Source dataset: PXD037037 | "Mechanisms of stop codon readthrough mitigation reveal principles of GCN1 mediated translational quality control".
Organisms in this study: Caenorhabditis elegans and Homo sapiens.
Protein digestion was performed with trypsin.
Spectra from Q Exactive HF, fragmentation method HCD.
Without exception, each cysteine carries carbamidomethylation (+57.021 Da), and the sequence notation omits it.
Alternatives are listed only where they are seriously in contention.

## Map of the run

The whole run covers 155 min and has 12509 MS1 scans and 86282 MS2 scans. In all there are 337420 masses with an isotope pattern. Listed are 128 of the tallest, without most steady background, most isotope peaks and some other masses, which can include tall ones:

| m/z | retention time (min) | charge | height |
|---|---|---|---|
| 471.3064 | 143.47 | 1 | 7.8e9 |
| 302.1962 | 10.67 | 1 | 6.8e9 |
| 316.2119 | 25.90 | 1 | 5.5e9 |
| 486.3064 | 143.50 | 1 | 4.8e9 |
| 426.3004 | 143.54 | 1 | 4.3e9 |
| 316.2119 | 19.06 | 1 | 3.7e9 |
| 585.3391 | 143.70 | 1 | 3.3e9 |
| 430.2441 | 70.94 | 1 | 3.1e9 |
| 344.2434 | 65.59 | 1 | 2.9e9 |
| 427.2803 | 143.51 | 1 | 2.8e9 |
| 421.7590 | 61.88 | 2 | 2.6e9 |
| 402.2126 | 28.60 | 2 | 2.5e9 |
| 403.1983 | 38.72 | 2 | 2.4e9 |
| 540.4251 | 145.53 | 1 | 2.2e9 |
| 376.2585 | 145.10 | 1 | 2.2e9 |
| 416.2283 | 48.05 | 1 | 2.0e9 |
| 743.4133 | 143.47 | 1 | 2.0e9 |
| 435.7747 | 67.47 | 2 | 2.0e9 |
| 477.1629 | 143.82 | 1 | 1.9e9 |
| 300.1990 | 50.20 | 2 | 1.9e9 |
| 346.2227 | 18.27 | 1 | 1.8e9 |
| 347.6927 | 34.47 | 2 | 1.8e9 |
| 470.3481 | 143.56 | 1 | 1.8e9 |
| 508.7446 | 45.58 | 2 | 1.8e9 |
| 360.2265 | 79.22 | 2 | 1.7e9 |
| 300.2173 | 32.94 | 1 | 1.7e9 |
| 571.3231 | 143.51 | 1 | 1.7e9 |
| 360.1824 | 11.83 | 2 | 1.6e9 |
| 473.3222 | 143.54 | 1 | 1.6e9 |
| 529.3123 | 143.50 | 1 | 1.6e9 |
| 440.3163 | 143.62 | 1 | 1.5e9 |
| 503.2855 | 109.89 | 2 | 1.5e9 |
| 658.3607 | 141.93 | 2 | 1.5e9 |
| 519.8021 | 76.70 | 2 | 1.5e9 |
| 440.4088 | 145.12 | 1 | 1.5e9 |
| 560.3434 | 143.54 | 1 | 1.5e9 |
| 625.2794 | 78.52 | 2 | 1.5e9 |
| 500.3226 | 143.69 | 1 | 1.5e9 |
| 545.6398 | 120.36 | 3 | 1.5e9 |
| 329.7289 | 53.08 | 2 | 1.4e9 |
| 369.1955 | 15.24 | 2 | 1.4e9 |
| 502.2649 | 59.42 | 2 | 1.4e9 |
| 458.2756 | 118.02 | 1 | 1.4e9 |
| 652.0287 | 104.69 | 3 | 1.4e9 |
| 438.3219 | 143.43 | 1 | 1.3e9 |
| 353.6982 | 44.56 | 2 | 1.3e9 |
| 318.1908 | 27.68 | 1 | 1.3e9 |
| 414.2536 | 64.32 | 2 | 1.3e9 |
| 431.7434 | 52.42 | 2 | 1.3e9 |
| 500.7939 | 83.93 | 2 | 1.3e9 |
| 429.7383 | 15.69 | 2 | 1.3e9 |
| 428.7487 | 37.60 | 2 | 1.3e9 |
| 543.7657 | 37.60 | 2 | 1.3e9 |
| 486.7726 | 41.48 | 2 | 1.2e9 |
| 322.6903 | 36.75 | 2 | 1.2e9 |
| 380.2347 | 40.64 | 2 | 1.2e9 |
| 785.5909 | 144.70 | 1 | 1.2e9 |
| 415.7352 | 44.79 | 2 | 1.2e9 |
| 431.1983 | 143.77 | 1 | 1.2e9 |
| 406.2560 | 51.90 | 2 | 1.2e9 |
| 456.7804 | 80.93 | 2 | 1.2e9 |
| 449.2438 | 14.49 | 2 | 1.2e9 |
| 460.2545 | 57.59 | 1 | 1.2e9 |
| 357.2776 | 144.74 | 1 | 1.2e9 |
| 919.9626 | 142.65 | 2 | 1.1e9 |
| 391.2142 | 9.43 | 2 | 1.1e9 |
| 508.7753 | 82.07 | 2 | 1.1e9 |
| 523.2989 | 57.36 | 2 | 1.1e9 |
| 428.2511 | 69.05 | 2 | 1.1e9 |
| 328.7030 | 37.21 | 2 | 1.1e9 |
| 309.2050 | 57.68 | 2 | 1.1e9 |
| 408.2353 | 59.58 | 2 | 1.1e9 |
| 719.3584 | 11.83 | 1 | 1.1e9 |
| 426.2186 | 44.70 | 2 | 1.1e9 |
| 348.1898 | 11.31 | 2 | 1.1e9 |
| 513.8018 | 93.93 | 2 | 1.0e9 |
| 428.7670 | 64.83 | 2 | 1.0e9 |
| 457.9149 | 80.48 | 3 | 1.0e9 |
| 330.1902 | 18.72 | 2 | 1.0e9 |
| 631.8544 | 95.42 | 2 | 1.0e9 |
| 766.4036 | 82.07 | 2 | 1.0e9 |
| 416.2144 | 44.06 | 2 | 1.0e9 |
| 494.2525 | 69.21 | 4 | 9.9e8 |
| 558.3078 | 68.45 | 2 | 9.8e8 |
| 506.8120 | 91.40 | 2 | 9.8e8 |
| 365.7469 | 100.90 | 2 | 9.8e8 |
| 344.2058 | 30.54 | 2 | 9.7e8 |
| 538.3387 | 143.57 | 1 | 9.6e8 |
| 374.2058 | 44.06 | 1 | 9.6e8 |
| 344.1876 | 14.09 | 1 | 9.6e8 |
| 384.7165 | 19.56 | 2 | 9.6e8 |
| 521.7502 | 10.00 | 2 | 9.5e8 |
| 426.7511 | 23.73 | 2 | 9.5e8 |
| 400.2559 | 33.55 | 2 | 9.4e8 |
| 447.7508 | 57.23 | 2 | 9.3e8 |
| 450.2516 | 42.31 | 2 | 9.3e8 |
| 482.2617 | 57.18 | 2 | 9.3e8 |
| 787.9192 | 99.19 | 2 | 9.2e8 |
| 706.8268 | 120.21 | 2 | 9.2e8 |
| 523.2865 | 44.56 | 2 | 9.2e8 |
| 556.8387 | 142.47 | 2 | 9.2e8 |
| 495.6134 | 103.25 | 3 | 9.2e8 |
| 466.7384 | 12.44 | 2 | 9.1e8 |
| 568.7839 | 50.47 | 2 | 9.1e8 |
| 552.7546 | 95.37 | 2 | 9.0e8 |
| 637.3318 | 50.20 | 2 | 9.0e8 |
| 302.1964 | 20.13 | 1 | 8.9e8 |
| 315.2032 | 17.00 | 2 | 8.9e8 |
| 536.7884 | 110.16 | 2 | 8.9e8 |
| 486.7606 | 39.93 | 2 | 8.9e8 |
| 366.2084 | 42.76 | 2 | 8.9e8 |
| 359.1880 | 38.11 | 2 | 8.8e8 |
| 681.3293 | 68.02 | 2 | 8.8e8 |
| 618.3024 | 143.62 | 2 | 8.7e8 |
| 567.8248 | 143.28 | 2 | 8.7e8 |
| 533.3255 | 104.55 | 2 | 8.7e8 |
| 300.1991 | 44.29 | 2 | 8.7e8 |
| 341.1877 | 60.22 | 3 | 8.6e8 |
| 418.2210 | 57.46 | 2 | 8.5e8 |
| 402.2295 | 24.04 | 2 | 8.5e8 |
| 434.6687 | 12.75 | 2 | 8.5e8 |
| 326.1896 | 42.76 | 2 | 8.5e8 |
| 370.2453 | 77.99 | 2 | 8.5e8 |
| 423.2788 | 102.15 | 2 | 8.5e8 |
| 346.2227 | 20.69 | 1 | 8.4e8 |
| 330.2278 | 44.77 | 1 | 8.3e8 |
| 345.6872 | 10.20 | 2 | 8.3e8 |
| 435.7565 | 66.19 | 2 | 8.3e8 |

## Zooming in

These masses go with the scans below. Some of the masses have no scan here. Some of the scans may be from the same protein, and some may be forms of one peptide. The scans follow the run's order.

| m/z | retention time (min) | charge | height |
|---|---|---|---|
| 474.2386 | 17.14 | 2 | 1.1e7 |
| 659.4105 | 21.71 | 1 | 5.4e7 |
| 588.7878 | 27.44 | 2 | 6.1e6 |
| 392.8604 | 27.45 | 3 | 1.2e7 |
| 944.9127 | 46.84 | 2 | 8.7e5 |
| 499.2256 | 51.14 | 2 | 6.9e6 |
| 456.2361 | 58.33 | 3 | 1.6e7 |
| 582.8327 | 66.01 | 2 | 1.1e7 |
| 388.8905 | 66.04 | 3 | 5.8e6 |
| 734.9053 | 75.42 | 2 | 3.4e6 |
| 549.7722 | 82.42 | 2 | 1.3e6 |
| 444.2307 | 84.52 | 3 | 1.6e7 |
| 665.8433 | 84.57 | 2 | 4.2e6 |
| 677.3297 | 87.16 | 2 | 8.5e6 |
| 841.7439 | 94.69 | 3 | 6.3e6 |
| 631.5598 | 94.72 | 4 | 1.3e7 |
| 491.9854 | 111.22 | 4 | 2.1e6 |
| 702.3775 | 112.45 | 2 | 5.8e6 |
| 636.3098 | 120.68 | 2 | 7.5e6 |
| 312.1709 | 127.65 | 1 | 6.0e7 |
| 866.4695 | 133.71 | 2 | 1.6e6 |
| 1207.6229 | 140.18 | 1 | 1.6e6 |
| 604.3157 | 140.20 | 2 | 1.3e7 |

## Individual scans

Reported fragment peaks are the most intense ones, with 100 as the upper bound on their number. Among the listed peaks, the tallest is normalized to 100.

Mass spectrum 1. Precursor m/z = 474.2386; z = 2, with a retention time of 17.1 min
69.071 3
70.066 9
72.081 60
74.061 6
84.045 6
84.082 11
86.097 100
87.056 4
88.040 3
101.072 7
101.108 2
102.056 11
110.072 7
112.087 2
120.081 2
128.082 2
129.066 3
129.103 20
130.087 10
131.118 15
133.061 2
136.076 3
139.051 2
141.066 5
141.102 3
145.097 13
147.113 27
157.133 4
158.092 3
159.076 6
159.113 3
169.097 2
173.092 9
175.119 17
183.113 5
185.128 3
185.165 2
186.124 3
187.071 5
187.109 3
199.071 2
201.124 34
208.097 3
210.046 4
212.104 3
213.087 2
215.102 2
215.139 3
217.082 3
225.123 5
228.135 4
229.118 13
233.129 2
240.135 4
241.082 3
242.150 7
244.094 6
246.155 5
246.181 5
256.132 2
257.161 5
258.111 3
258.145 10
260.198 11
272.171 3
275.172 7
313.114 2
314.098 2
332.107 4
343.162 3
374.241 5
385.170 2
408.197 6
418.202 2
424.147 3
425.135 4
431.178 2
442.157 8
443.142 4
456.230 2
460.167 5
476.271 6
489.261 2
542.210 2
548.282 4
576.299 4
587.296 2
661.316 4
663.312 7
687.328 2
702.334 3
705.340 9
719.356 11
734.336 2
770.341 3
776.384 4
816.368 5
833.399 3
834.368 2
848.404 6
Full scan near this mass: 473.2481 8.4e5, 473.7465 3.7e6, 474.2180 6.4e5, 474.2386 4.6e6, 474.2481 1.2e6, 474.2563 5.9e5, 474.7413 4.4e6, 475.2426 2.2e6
Best candidate: VENESEIK - 99%
Fragment matches: {"147.113": "y1", "260.198": "y2", "476.271": "y4", "719.356": "y6", "848.404": "y7", "229.118": "b2", "343.162": "b3", "129.103": "y1-H2O", "130.087": "y1-NH3", "587.296": "y5-H2O", "702.334": "y6-NH3", "542.210": "b5-NH3", "201.124": "a2", "199.071": "int. ES-H2O", "217.082": "int. ES", "244.094": "int. EN", "460.167": "int. ENES", "72.081": "imm(V)", "84.045": "imm(E-H2O)", "84.082": "imm(K-NH3)", "86.097": "imm(L/I)", "87.056": "imm(N)", "101.108": "imm(K)", "102.056": "imm(E)"}

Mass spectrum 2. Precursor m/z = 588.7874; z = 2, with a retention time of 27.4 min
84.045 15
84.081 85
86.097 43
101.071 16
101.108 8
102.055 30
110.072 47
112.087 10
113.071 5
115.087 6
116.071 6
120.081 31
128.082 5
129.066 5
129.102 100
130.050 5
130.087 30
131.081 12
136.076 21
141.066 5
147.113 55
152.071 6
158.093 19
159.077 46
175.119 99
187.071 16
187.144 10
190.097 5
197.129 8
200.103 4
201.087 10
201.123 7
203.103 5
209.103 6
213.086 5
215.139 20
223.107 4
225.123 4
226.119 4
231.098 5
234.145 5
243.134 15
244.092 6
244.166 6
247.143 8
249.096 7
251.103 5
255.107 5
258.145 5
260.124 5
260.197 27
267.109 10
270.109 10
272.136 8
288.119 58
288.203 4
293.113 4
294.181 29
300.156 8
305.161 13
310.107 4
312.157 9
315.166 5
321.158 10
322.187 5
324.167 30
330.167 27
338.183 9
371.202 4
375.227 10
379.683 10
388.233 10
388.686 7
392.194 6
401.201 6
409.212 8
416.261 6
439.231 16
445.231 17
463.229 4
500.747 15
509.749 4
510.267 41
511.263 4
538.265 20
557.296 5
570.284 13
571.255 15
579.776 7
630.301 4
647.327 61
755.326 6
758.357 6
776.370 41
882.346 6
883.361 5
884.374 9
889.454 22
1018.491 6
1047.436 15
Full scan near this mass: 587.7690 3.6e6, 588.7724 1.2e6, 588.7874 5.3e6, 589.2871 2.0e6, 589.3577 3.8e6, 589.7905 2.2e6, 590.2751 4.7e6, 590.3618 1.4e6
Best candidate: TGELEHATYR - 99%
Fragment matches: {"175.119": "y1", "338.183": "y2", "439.231": "y3", "510.267": "y4", "647.327": "y5", "324.167": "y5^2", "776.370": "y6", "388.686": "y6^2", "889.454": "y7", "445.231": "y7^2", "1018.491": "y8", "509.749": "y8^2", "538.265": "y9^2", "159.077": "b2", "288.119": "b3", "401.201": "b4", "158.093": "y1-NH3", "321.158": "y2-NH3", "630.301": "y5-NH3", "315.166": "y5-H2O^2", "758.357": "y6-H2O", "379.683": "y6-H2O^2", "500.747": "y8-H2O^2", "141.066": "b2-H2O", "270.109": "b3-H2O", "131.081": "a2", "260.124": "a3", "579.776": "precursor-H2O^2", "187.071": "int. GE", "209.103": "int. HA", "215.139": "int. EL-CO", "225.123": "int. EL-H2O", "243.134": "int. EL", "267.109": "int. EH", "300.156": "int. GEL", "84.045": "imm(E-H2O)", "86.097": "imm(L/I)", "102.055": "imm(E)", "110.072": "imm(H)", "112.087": "imm(R-NH3)", "136.076": "imm(Y)"}

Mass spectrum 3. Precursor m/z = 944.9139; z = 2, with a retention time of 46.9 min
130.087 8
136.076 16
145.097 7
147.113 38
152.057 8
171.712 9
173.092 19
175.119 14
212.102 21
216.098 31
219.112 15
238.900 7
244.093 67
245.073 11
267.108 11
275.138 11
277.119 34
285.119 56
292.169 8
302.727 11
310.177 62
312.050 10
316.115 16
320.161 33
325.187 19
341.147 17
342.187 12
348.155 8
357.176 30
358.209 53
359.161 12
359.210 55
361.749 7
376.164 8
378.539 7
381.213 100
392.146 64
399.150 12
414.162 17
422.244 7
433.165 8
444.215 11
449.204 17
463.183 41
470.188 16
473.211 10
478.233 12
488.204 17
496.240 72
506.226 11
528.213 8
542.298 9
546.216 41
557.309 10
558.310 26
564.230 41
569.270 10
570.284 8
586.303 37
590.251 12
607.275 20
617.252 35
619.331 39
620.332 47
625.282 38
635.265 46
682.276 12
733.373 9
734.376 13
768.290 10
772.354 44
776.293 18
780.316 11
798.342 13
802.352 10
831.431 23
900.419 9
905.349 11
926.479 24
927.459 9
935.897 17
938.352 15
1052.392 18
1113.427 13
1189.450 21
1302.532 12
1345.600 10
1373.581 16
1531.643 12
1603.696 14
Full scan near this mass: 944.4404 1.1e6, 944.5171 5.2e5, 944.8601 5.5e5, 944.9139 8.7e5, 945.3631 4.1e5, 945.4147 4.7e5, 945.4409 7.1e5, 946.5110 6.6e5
Best candidate: NELSAAIHNHEEEEHE with an M+1 precursor - 99%
Fragment matches: {"285.119": "y2", "414.162": "y3", "938.352": "y7", "1052.392": "y8", "1189.450": "y9", "1302.532": "y10", "1373.581": "y11", "1531.643": "y13", "244.093": "b2", "357.176": "b3", "1345.600": "b12", "1603.696": "b14", "802.352": "b14^2", "267.108": "y2-H2O", "216.098": "a2", "935.897": "precursor-NH3^2"}

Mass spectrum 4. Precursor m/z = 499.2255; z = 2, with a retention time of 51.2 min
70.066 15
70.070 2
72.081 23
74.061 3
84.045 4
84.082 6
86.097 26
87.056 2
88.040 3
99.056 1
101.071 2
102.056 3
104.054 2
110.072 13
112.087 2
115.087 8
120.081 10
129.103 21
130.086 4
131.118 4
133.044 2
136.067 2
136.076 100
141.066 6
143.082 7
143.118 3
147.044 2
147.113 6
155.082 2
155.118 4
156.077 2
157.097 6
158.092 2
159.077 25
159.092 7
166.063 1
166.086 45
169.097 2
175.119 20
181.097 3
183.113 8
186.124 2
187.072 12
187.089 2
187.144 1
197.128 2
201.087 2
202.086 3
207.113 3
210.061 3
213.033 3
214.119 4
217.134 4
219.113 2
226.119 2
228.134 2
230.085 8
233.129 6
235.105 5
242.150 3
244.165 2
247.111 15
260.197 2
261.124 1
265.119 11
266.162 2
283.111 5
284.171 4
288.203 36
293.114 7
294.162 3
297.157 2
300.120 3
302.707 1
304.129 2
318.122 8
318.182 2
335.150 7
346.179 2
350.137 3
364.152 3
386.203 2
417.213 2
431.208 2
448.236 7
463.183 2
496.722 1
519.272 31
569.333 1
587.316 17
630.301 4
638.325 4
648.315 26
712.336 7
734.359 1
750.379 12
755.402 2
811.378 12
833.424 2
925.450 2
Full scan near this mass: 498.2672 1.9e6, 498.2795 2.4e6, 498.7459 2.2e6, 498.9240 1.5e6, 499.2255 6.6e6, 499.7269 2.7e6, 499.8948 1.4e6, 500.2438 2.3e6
Best candidate: DAYEALCR - 99%
Fragment matches: {"175.119": "y1", "335.150": "y2", "448.236": "y3", "519.272": "y4", "648.315": "y5", "811.378": "y6", "187.072": "b2", "350.137": "b3", "158.092": "y1-NH3", "318.122": "y2-NH3", "431.208": "y3-NH3", "630.301": "y5-H2O", "88.040": "a1", "159.077": "a2", "364.152": "int. AYE", "84.045": "imm(E-H2O)", "86.097": "imm(L/I)", "102.056": "imm(E)", "112.087": "imm(R-NH3)", "133.044": "imm(C(cam))", "136.076": "imm(Y)"}

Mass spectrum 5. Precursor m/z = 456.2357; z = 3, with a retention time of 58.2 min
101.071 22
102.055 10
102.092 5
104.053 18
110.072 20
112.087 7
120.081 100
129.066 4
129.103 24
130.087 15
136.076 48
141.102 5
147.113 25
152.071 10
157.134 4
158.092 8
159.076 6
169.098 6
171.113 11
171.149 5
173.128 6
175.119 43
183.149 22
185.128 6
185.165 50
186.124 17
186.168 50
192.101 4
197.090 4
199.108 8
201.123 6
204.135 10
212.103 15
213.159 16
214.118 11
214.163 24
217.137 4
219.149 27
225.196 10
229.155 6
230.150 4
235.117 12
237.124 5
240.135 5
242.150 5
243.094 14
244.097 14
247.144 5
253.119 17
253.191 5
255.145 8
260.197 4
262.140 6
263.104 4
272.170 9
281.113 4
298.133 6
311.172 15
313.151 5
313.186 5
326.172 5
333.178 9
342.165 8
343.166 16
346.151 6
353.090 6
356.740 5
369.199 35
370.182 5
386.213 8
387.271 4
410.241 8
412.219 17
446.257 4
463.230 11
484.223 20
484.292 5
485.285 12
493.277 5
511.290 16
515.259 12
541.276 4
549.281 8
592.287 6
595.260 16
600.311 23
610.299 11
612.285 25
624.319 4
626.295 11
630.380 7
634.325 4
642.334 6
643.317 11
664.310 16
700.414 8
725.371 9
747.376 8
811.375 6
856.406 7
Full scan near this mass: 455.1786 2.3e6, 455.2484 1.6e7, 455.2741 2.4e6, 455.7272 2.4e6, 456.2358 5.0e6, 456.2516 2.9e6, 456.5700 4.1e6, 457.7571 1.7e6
Best candidate: TPNVVMIQDGHR - 99%
Fragment matches: {"175.119": "y1", "369.199": "y3", "484.223": "y4", "612.285": "y5", "725.371": "y6", "856.406": "y7", "199.108": "b2", "313.151": "b3", "412.219": "b4", "511.290": "b5", "642.334": "b6", "158.092": "y1-NH3", "595.260": "y5-NH3", "298.133": "y5-NH3^2", "493.277": "b5-H2O", "624.319": "b6-H2O", "171.113": "a2", "311.172": "int. PNV", "313.186": "int. NVV", "410.241": "int. PNVV", "541.276": "int. PNVVM", "101.071": "imm(Q)", "104.053": "imm(M)", "110.072": "imm(H)", "112.087": "imm(R-NH3)"}

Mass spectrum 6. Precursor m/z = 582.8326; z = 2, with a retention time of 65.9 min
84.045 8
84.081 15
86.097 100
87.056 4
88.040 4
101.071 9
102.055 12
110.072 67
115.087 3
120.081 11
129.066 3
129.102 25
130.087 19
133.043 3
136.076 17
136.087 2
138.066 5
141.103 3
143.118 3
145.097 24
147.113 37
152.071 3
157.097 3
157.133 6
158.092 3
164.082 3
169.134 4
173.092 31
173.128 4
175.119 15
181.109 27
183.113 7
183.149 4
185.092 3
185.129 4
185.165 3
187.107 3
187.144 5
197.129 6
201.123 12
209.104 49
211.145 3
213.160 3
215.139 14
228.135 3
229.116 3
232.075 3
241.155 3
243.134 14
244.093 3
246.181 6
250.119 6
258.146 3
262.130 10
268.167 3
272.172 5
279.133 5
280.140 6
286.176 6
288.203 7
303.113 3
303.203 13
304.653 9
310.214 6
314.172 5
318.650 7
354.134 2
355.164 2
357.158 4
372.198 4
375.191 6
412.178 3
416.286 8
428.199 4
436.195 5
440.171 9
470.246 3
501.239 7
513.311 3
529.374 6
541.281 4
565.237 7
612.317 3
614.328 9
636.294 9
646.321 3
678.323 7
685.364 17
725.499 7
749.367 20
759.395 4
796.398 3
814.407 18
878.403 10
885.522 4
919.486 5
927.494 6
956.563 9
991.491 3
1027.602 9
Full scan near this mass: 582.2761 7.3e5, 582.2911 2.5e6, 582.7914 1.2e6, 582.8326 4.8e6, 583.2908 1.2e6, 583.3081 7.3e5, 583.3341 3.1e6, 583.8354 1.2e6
Best candidate: HAACPVLLGVK - 99%
Fragment matches: {"147.113": "y1", "246.181": "y2", "303.203": "y3", "416.286": "y4", "529.374": "y5", "725.499": "y7", "885.522": "y8", "956.563": "y9", "1027.602": "y10", "209.104": "b2", "280.140": "b3", "440.171": "b4", "636.294": "b6", "318.650": "b6^2", "749.367": "b7", "375.191": "b7^2", "919.486": "b9", "129.102": "y1-H2O", "130.087": "y1-NH3", "286.176": "y3-NH3", "262.130": "b3-H2O", "181.109": "a2", "412.178": "a4", "157.097": "int. GV", "169.134": "int. PV-CO", "185.165": "int. VL-CO", "197.129": "int. PV", "213.160": "int. VL", "232.075": "int. AC", "303.113": "int. AAC", "310.214": "int. PVL", "357.158": "int. CPV", "428.199": "int. ACPV", "470.246": "int. CPVL", "84.081": "imm(K-NH3)", "86.097": "imm(L/I)", "110.072": "imm(H)", "133.043": "imm(C(cam))"}
Apparently also in the isolation window: TAIEALENM[Oxidation]R (2+), giving b2 173.092, y1 175.119, y3 436.195, y4 565.237, y5 678.323, y7 878.403, y8 991.491

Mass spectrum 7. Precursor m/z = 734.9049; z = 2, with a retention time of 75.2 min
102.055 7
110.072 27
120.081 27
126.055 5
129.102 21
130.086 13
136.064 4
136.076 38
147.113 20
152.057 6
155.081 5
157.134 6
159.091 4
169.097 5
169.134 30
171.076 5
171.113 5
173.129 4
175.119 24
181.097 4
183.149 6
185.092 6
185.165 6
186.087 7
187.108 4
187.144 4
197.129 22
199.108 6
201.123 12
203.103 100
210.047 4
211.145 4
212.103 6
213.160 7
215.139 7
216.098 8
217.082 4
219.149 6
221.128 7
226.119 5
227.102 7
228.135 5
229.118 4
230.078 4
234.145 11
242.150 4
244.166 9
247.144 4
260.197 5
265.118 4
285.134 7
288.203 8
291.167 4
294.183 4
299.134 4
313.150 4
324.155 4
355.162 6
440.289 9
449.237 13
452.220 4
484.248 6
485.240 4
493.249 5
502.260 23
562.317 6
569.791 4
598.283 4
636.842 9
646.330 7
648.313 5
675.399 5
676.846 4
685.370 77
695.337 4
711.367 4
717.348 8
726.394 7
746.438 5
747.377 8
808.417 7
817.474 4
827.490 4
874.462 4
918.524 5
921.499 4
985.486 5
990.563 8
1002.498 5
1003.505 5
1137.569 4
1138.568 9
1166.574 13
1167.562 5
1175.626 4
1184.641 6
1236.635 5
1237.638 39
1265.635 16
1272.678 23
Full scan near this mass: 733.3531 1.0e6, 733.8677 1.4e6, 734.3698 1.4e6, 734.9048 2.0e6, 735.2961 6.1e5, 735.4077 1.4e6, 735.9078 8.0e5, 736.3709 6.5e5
Best candidate: VPPEQTAALISQSK - 99%
Fragment matches: {"147.113": "y1", "234.145": "y2", "449.237": "y4", "562.317": "y5", "675.399": "y6", "746.438": "y7", "817.474": "y8", "918.524": "y9", "1175.626": "y11", "1272.678": "y12", "636.842": "y12^2", "685.370": "y13^2", "197.129": "b2", "294.183": "b3", "129.102": "y1-H2O", "130.086": "y1-NH3", "676.846": "y13-NH3^2", "169.134": "a2", "726.394": "precursor-NH3^2", "324.155": "int. PPE", "355.162": "int. PEQ", "598.283": "int. PEQTAA", "102.055": "imm(E)"}

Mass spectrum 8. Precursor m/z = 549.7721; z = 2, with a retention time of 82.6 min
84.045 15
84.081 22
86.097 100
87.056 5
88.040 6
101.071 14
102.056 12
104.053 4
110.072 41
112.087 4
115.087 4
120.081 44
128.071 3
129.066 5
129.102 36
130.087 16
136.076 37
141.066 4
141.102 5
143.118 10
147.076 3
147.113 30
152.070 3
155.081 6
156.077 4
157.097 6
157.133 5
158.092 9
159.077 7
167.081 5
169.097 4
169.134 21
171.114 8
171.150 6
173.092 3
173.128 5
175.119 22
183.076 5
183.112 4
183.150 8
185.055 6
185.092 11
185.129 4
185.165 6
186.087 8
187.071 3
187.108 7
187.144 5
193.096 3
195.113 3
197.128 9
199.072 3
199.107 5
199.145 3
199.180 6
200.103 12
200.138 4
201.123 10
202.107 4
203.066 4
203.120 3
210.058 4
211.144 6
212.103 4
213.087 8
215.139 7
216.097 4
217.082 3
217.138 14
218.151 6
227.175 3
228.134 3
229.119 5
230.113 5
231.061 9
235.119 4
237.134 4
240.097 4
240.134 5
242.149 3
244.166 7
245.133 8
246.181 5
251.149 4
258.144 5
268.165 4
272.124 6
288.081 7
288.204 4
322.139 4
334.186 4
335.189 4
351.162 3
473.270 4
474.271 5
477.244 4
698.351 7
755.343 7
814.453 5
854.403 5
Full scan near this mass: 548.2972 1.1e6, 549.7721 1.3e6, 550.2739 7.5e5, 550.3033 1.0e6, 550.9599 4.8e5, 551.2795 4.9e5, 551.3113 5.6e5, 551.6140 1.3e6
Best candidate: LMVYDMGAAK - 55% or none of these - 45%
Fragment matches: {"147.113": "y1", "218.151": "y2", "477.244": "y5", "755.343": "y7", "854.403": "y8", "245.133": "b2", "129.102": "y1-H2O", "130.087": "y1-NH3", "200.138": "y2-H2O", "201.123": "y2-NH3", "217.138": "a2", "200.103": "int. GAA", "84.081": "imm(K-NH3)", "86.097": "imm(L/I)", "88.040": "imm(D)", "104.053": "imm(M)", "136.076": "imm(Y)"}

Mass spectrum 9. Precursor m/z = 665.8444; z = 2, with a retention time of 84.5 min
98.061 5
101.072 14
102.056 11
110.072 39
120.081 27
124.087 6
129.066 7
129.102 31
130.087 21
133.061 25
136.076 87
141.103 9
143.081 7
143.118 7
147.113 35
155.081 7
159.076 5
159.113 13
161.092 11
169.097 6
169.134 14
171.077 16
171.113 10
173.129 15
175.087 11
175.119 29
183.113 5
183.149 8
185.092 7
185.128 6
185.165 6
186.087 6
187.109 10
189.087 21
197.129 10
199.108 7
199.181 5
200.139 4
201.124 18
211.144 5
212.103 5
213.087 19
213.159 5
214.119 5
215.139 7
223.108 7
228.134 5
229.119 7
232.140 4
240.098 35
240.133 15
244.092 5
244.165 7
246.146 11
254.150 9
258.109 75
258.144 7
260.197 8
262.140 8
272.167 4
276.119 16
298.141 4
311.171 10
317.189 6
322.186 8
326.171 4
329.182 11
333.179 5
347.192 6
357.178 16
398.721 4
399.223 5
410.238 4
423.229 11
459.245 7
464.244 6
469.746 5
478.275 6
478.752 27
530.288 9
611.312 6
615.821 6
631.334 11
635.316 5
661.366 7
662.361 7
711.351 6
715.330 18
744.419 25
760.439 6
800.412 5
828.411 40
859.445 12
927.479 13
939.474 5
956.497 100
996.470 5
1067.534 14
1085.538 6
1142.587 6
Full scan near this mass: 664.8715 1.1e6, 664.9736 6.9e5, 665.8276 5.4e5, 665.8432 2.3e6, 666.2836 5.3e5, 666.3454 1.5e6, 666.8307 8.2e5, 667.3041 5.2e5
Best candidate: TSSVPDLTAHFR - 99%
Fragment matches: {"175.119": "y1", "322.186": "y2", "459.245": "y3", "530.288": "y4", "631.334": "y5", "744.419": "y6", "859.445": "y7", "956.497": "y8", "478.752": "y8^2", "1142.587": "y10", "189.087": "b2", "276.119": "b3", "939.474": "y8-NH3", "469.746": "y8-H2O^2", "171.077": "b2-H2O", "258.109": "b3-H2O", "357.178": "b4-H2O", "161.092": "a2", "326.171": "int. PDL", "635.316": "int. PDLTAH", "110.072": "imm(H)", "120.081": "imm(F)"}

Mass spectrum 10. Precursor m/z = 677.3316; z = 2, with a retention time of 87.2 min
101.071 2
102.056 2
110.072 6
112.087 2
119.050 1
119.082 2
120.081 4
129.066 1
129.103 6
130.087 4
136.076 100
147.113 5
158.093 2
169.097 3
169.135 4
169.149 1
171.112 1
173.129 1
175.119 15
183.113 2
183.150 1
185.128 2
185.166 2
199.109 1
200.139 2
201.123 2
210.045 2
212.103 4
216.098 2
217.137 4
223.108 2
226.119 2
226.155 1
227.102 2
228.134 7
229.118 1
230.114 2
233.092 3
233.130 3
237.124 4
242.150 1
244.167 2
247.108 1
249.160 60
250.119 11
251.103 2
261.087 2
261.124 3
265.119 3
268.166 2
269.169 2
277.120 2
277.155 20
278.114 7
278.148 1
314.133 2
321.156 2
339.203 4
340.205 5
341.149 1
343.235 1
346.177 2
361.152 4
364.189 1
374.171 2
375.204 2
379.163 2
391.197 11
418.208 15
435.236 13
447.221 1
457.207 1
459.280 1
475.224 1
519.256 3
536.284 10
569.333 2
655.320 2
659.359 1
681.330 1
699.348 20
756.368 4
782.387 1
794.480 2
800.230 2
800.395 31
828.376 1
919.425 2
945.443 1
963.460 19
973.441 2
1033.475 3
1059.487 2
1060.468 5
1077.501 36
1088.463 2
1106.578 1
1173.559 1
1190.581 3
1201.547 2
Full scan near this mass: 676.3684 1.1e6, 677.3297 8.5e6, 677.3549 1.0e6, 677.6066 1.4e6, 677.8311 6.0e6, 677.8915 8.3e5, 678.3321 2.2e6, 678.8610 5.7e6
Best candidate: YLNYTYTPYR - 99%
Fragment matches: {"175.119": "y1", "435.236": "y3", "536.284": "y4", "699.348": "y5", "800.395": "y6", "963.460": "y7", "1077.501": "y8", "1190.581": "y9", "277.155": "b2", "391.197": "b3", "919.425": "b7", "158.093": "y1-NH3", "321.156": "y2-NH3", "418.208": "y3-NH3", "519.256": "y4-NH3", "681.330": "y5-H2O", "782.387": "y6-H2O", "945.443": "y7-H2O", "1059.487": "y8-H2O", "1060.468": "y8-NH3", "1173.559": "y9-NH3", "374.171": "b3-NH3", "249.160": "a2", "171.112": "int. TP-CO", "199.109": "int. TP", "200.139": "int. LN-CO", "228.134": "int. LN", "233.130": "int. PY-CO", "237.124": "int. YT-CO", "247.108": "int. YT-H2O", "250.119": "int. NY-CO", "261.124": "int. PY", "265.119": "int. YT", "278.114": "int. NY", "361.152": "int. NYT-H2O", "379.163": "int. NYT", "112.087": "imm(R-NH3)", "136.076": "imm(Y)"}

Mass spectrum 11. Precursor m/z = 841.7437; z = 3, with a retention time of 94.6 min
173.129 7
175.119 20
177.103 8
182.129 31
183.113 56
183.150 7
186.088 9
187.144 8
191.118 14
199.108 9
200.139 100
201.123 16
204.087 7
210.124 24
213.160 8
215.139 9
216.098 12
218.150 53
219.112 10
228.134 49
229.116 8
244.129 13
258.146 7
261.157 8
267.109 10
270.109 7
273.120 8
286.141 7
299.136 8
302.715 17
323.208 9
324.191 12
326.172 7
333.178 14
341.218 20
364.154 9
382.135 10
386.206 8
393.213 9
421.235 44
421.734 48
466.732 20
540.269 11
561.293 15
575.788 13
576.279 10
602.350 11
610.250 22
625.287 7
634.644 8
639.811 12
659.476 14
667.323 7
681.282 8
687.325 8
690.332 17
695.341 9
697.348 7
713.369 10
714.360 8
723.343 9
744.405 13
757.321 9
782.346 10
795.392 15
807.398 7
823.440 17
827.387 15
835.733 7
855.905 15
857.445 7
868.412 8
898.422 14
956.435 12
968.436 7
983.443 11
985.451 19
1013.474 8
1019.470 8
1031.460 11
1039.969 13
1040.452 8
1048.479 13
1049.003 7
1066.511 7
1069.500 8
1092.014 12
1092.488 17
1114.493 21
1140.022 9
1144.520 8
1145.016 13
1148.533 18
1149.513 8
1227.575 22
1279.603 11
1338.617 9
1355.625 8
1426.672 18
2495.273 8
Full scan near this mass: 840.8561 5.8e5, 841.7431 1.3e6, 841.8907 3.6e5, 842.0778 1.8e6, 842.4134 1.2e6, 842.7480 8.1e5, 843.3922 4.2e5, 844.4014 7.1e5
Best candidate: QVLSANAEHFAQIESAHEDIDAK - 99%
Fragment matches: {"218.150": "y2", "333.178": "y3", "561.293": "y5", "690.332": "y6", "827.387": "y7", "898.422": "y8", "985.451": "y9", "1114.493": "y10", "1227.575": "y11", "1355.625": "y12", "1426.672": "y13", "855.905": "y15^2", "1048.479": "y19^2", "1092.014": "y20^2", "1148.533": "y21^2", "228.134": "b2", "341.218": "b3", "201.123": "y2-NH3", "968.436": "y9-NH3", "1338.617": "y12-NH3", "1039.969": "y19-NH3^2", "1140.022": "y21-NH3^2", "210.124": "b2-H2O", "323.208": "b3-H2O", "324.191": "b3-NH3", "795.392": "b8-H2O", "466.732": "b9-H2O^2", "540.269": "b10-H2O^2", "575.788": "b11-H2O^2", "576.279": "b11-NH3^2", "1279.603": "b12-NH3", "639.811": "b12-H2O^2", "1144.520": "b21-H2O^2", "1145.016": "b21-NH3^2", "200.139": "a2", "835.733": "precursor-H2O^3", "186.088": "int. AN", "191.118": "int. FA-CO", "213.160": "int. VL", "219.112": "int. FA", "229.116": "int. DI", "267.109": "int. EH", "273.120": "int. SAN", "382.135": "int. HED"}

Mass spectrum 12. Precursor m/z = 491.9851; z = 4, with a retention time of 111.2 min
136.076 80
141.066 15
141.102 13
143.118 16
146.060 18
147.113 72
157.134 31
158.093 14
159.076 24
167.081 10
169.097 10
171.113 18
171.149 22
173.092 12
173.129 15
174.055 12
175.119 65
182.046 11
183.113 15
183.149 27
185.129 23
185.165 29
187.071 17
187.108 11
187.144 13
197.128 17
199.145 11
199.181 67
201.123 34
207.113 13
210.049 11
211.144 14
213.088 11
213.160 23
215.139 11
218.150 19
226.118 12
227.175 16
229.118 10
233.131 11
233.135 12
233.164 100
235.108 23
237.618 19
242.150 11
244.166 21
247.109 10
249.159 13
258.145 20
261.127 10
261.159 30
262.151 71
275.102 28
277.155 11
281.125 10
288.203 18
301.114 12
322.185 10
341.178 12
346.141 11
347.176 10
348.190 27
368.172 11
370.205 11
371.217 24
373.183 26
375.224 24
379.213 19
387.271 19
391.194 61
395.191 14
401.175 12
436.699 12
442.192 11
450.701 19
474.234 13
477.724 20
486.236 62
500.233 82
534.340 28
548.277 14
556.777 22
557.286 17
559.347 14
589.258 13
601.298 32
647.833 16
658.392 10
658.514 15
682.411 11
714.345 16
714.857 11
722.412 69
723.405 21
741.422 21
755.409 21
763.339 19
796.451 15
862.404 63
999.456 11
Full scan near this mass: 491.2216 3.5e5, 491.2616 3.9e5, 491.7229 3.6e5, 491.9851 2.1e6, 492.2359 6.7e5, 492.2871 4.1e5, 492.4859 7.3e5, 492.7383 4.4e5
Best candidate: VTREDFNHLISDM[Oxidation]ESR - 99%
Fragment matches: {"175.119": "y1", "262.151": "y2", "391.194": "y3", "201.123": "b2", "601.298": "b5", "862.404": "b7", "999.456": "b8", "500.233": "b8^2", "556.777": "b9^2", "714.345": "b12^2", "158.093": "y1-NH3", "373.183": "y3-H2O", "589.258": "y5-CH4SO", "183.113": "b2-H2O", "647.833": "b11-H2O^2", "173.129": "a2", "401.175": "int. RED"}

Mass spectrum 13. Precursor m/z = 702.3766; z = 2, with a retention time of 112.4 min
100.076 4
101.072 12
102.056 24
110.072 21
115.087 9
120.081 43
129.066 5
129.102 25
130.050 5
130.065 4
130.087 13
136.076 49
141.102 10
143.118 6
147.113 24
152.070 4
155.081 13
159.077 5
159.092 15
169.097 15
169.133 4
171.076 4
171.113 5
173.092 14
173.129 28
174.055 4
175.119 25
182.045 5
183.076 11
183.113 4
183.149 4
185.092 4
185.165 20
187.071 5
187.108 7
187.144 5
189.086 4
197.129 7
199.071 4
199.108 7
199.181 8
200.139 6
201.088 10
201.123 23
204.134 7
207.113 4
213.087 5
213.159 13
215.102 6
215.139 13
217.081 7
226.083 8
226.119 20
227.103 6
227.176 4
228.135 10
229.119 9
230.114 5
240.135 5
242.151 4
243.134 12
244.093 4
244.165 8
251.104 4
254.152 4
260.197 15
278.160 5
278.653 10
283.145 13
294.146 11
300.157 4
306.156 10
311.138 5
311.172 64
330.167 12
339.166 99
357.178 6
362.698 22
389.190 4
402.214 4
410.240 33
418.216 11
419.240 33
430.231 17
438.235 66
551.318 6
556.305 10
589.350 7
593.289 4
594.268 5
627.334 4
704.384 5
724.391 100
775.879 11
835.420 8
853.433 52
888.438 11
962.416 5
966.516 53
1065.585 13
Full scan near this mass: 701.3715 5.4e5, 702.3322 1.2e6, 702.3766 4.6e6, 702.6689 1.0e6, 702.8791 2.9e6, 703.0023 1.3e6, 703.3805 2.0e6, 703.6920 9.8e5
Best candidate: [Gln->pyro-Glu]-QNIVIEPAHPFR - 99%
Fragment matches: {"175.119": "y1", "419.240": "y3", "556.305": "y4", "627.334": "y5", "724.391": "y6", "362.698": "y6^2", "853.433": "y7", "966.516": "y8", "1065.585": "y9", "226.083": "b2", "339.166": "b3", "438.235": "b4", "551.318": "b5", "402.214": "y3-NH3", "835.420": "y7-H2O", "418.216": "y7-H2O^2", "311.172": "a3", "410.240": "a4", "141.102": "int. PA-CO", "169.097": "int. PA", "185.165": "int. IV-CO", "199.108": "int. EP-CO", "200.139": "int. NI-CO", "213.159": "int. IV", "215.139": "int. IE-CO", "227.103": "int. EP", "228.135": "int. NI", "243.134": "int. IE", "306.156": "int. PAH", "101.072": "imm(Q)", "102.056": "imm(E)", "110.072": "imm(H)", "120.081": "imm(F)"}

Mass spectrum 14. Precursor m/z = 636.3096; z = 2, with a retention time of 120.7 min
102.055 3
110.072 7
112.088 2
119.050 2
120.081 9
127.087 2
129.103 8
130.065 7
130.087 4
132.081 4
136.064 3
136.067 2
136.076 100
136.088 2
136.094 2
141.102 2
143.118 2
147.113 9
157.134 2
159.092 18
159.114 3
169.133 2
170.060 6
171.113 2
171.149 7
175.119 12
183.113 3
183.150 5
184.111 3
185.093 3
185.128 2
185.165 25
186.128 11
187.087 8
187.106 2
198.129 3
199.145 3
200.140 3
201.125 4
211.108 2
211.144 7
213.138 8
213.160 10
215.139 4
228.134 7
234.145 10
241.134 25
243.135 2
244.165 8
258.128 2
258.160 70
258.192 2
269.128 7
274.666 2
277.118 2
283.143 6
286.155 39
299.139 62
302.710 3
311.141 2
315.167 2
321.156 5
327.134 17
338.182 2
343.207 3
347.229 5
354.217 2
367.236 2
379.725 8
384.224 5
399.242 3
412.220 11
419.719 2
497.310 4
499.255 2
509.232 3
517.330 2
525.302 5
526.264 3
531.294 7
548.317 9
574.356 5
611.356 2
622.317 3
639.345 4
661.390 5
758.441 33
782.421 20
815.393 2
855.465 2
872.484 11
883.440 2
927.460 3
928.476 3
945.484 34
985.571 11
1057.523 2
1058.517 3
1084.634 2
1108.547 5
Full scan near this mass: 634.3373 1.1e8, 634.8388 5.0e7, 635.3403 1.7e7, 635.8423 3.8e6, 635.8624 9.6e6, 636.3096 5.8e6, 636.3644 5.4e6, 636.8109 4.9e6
Best candidate: YYYFSPLYR - 99%
Fragment matches: {"175.119": "y1", "338.182": "y2", "548.317": "y4", "274.666": "y4^2", "782.421": "y6", "945.484": "y7", "1108.547": "y8", "327.134": "b2", "321.156": "y2-NH3", "531.294": "y4-NH3", "299.139": "a2", "112.088": "imm(R-NH3)", "120.081": "imm(F)", "136.076": "imm(Y)"}
Apparently also in the isolation window: WVINPSGGLISK (2+), giving y1 147.113, y2 234.145, b2 286.155, y3 347.229, b3 399.242, y6 574.356, y7 661.390, y8 758.441, y9 872.484, y10 985.571, y11 1084.634

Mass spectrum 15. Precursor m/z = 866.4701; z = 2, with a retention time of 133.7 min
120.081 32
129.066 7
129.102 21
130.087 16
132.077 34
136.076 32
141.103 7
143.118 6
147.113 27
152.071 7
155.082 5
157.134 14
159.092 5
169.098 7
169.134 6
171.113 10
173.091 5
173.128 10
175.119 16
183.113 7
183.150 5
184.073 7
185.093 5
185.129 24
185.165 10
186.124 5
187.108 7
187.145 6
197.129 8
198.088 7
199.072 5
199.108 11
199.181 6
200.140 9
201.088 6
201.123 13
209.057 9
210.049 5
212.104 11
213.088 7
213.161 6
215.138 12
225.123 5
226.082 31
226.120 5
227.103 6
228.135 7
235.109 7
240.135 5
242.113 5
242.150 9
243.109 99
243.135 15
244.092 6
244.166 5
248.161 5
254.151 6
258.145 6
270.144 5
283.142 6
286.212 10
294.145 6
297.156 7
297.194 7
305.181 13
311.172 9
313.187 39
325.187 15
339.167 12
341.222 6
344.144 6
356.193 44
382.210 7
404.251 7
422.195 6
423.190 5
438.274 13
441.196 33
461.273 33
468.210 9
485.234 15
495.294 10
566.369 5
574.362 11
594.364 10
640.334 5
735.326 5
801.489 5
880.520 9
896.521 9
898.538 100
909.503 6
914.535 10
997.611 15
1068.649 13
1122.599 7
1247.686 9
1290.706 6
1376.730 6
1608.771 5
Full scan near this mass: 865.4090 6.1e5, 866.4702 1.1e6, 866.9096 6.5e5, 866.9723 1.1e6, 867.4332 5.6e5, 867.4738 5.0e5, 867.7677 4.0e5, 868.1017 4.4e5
Best candidate: no peptide assigned

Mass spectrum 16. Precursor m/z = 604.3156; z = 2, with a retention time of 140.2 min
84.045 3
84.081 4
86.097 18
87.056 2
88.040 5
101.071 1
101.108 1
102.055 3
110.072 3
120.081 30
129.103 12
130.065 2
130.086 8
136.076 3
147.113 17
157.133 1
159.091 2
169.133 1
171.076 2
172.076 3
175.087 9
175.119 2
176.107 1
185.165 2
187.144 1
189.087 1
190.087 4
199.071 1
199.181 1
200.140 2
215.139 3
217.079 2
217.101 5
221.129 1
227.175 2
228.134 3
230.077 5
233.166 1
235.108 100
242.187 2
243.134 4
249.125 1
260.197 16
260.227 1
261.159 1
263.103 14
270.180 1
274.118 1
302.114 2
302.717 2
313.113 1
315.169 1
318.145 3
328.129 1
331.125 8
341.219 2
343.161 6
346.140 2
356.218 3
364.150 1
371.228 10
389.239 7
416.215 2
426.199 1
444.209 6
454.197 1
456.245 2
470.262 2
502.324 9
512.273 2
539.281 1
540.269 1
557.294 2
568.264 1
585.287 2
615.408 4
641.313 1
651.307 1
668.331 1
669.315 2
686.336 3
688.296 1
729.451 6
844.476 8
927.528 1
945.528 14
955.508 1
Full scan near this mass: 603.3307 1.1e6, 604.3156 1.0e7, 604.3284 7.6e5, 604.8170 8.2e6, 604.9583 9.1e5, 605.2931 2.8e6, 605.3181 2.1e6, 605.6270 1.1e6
Best candidate: DFTDNLLELK - 99%
Fragment matches: {"147.113": "y1", "260.197": "y2", "389.239": "y3", "502.324": "y4", "615.408": "y5", "729.451": "y6", "844.476": "y7", "945.528": "y8", "263.103": "b2", "364.150": "b3", "129.103": "y1-H2O", "130.086": "y1-NH3", "242.187": "y2-H2O", "371.228": "y3-H2O", "346.140": "b3-H2O", "688.296": "b6-H2O", "88.040": "a1", "235.108": "a2", "199.181": "int. LL-CO", "200.140": "int. NL-CO", "215.139": "int. LE-CO", "221.129": "int. FT-CO", "227.175": "int. LL", "228.134": "int. NL", "230.077": "int. DN", "243.134": "int. LE", "249.125": "int. FT", "313.113": "int. TDN-H2O", "331.125": "int. TDN", "341.219": "int. NLL", "343.161": "int. DNL", "356.218": "int. LLE", "444.209": "int. TDNL", "456.245": "int. DNLL", "470.262": "int. NLLE", "84.045": "imm(E-H2O)", "84.081": "imm(K-NH3)", "86.097": "imm(L/I)", "87.056": "imm(N)", "101.108": "imm(K)", "102.055": "imm(E)", "120.081": "imm(F)"}

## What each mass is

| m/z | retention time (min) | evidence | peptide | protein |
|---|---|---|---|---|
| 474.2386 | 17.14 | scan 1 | VENESEIK | Hypoxia up-regulated protein 1 (Q22758) |
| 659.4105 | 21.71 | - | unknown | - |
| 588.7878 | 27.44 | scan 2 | TGELEHATYR | phy-2 |
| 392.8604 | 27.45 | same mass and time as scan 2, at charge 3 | TGELEHATYR | phy-2 |
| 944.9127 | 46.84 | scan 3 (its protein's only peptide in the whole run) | NELSAAIHNHEEEEHE with an M+1 precursor | Transmembrane protein (K8ESG8) (rests on one peptide) |
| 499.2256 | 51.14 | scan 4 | DAYEALCR | phy-2 |
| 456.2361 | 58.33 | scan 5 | TPNVVMIQDGHR | Hypoxia up-regulated protein 1 (Q22758) |
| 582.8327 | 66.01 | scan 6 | HAACPVLLGVK | phy-2 |
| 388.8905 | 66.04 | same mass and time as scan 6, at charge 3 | HAACPVLLGVK | phy-2 |
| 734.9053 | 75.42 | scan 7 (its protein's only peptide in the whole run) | VPPEQTAALISQSK | Transmembrane protein (K8ESG8) (rests on one peptide) |
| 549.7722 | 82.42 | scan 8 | LMVYDMGAAK (uncertain) | Hypoxia up-regulated protein 1 (Q22758), if the peptide is right |
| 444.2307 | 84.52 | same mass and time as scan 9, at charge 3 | TSSVPDLTAHFR | Uncharacterized protein (A5Z2W3) |
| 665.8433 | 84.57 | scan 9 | TSSVPDLTAHFR | Uncharacterized protein (A5Z2W3) |
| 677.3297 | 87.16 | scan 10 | YLNYTYTPYR | Uncharacterized protein (A5Z2W3) |
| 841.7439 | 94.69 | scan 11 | QVLSANAEHFAQIESAHEDIDAK | Hypoxia up-regulated protein 1 (Q22758) |
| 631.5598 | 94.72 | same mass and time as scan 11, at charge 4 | QVLSANAEHFAQIESAHEDIDAK | Hypoxia up-regulated protein 1 (Q22758) |
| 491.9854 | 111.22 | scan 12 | VTREDFNHLISDM[Oxidation]ESR | Hypoxia up-regulated protein 1 (Q22758) |
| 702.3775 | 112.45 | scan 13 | [Gln->pyro-Glu]-QNIVIEPAHPFR | drr-1 |
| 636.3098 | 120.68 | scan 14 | YYYFSPLYR | Uncharacterized protein (A5Z2W3) |
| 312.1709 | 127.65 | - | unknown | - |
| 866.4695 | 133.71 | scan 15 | unknown | - |
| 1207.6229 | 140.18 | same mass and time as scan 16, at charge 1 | DFTDNLLELK | Hypoxia up-regulated protein 1 (Q22758) |
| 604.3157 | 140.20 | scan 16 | DFTDNLLELK | Hypoxia up-regulated protein 1 (Q22758) |

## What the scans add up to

- Scans 1, 5, 11, 12 and 16: 5 peptides of Hypoxia up-regulated protein 1 (CELE_T24H7.2, Q22758). These scans cover residues 59-70, 307-329, 332-347, 751-760 and 915-922 of its 925 residues. Scan 8 may belong here too.
- Scans 2, 4 and 6: 3 peptides of Prolyl 4-hydroxylase subunit alpha-2 (phy-2, Q20065). These scans cover residues 279-286, 360-369 and 490-500 of its 539 residues.
- Scans 3 and 7: 2 peptides of Transmembrane protein (CELE_F13E9.11, K8ESG8). These scans cover residues 47-60 and 369-384 of its 384 residues.
- Scans 9, 10 and 14: 3 peptides of Uncharacterized protein (CELE_R13H4.2, A5Z2W3). These scans cover residues 34-45, 80-88 and 143-152 of its 225 residues.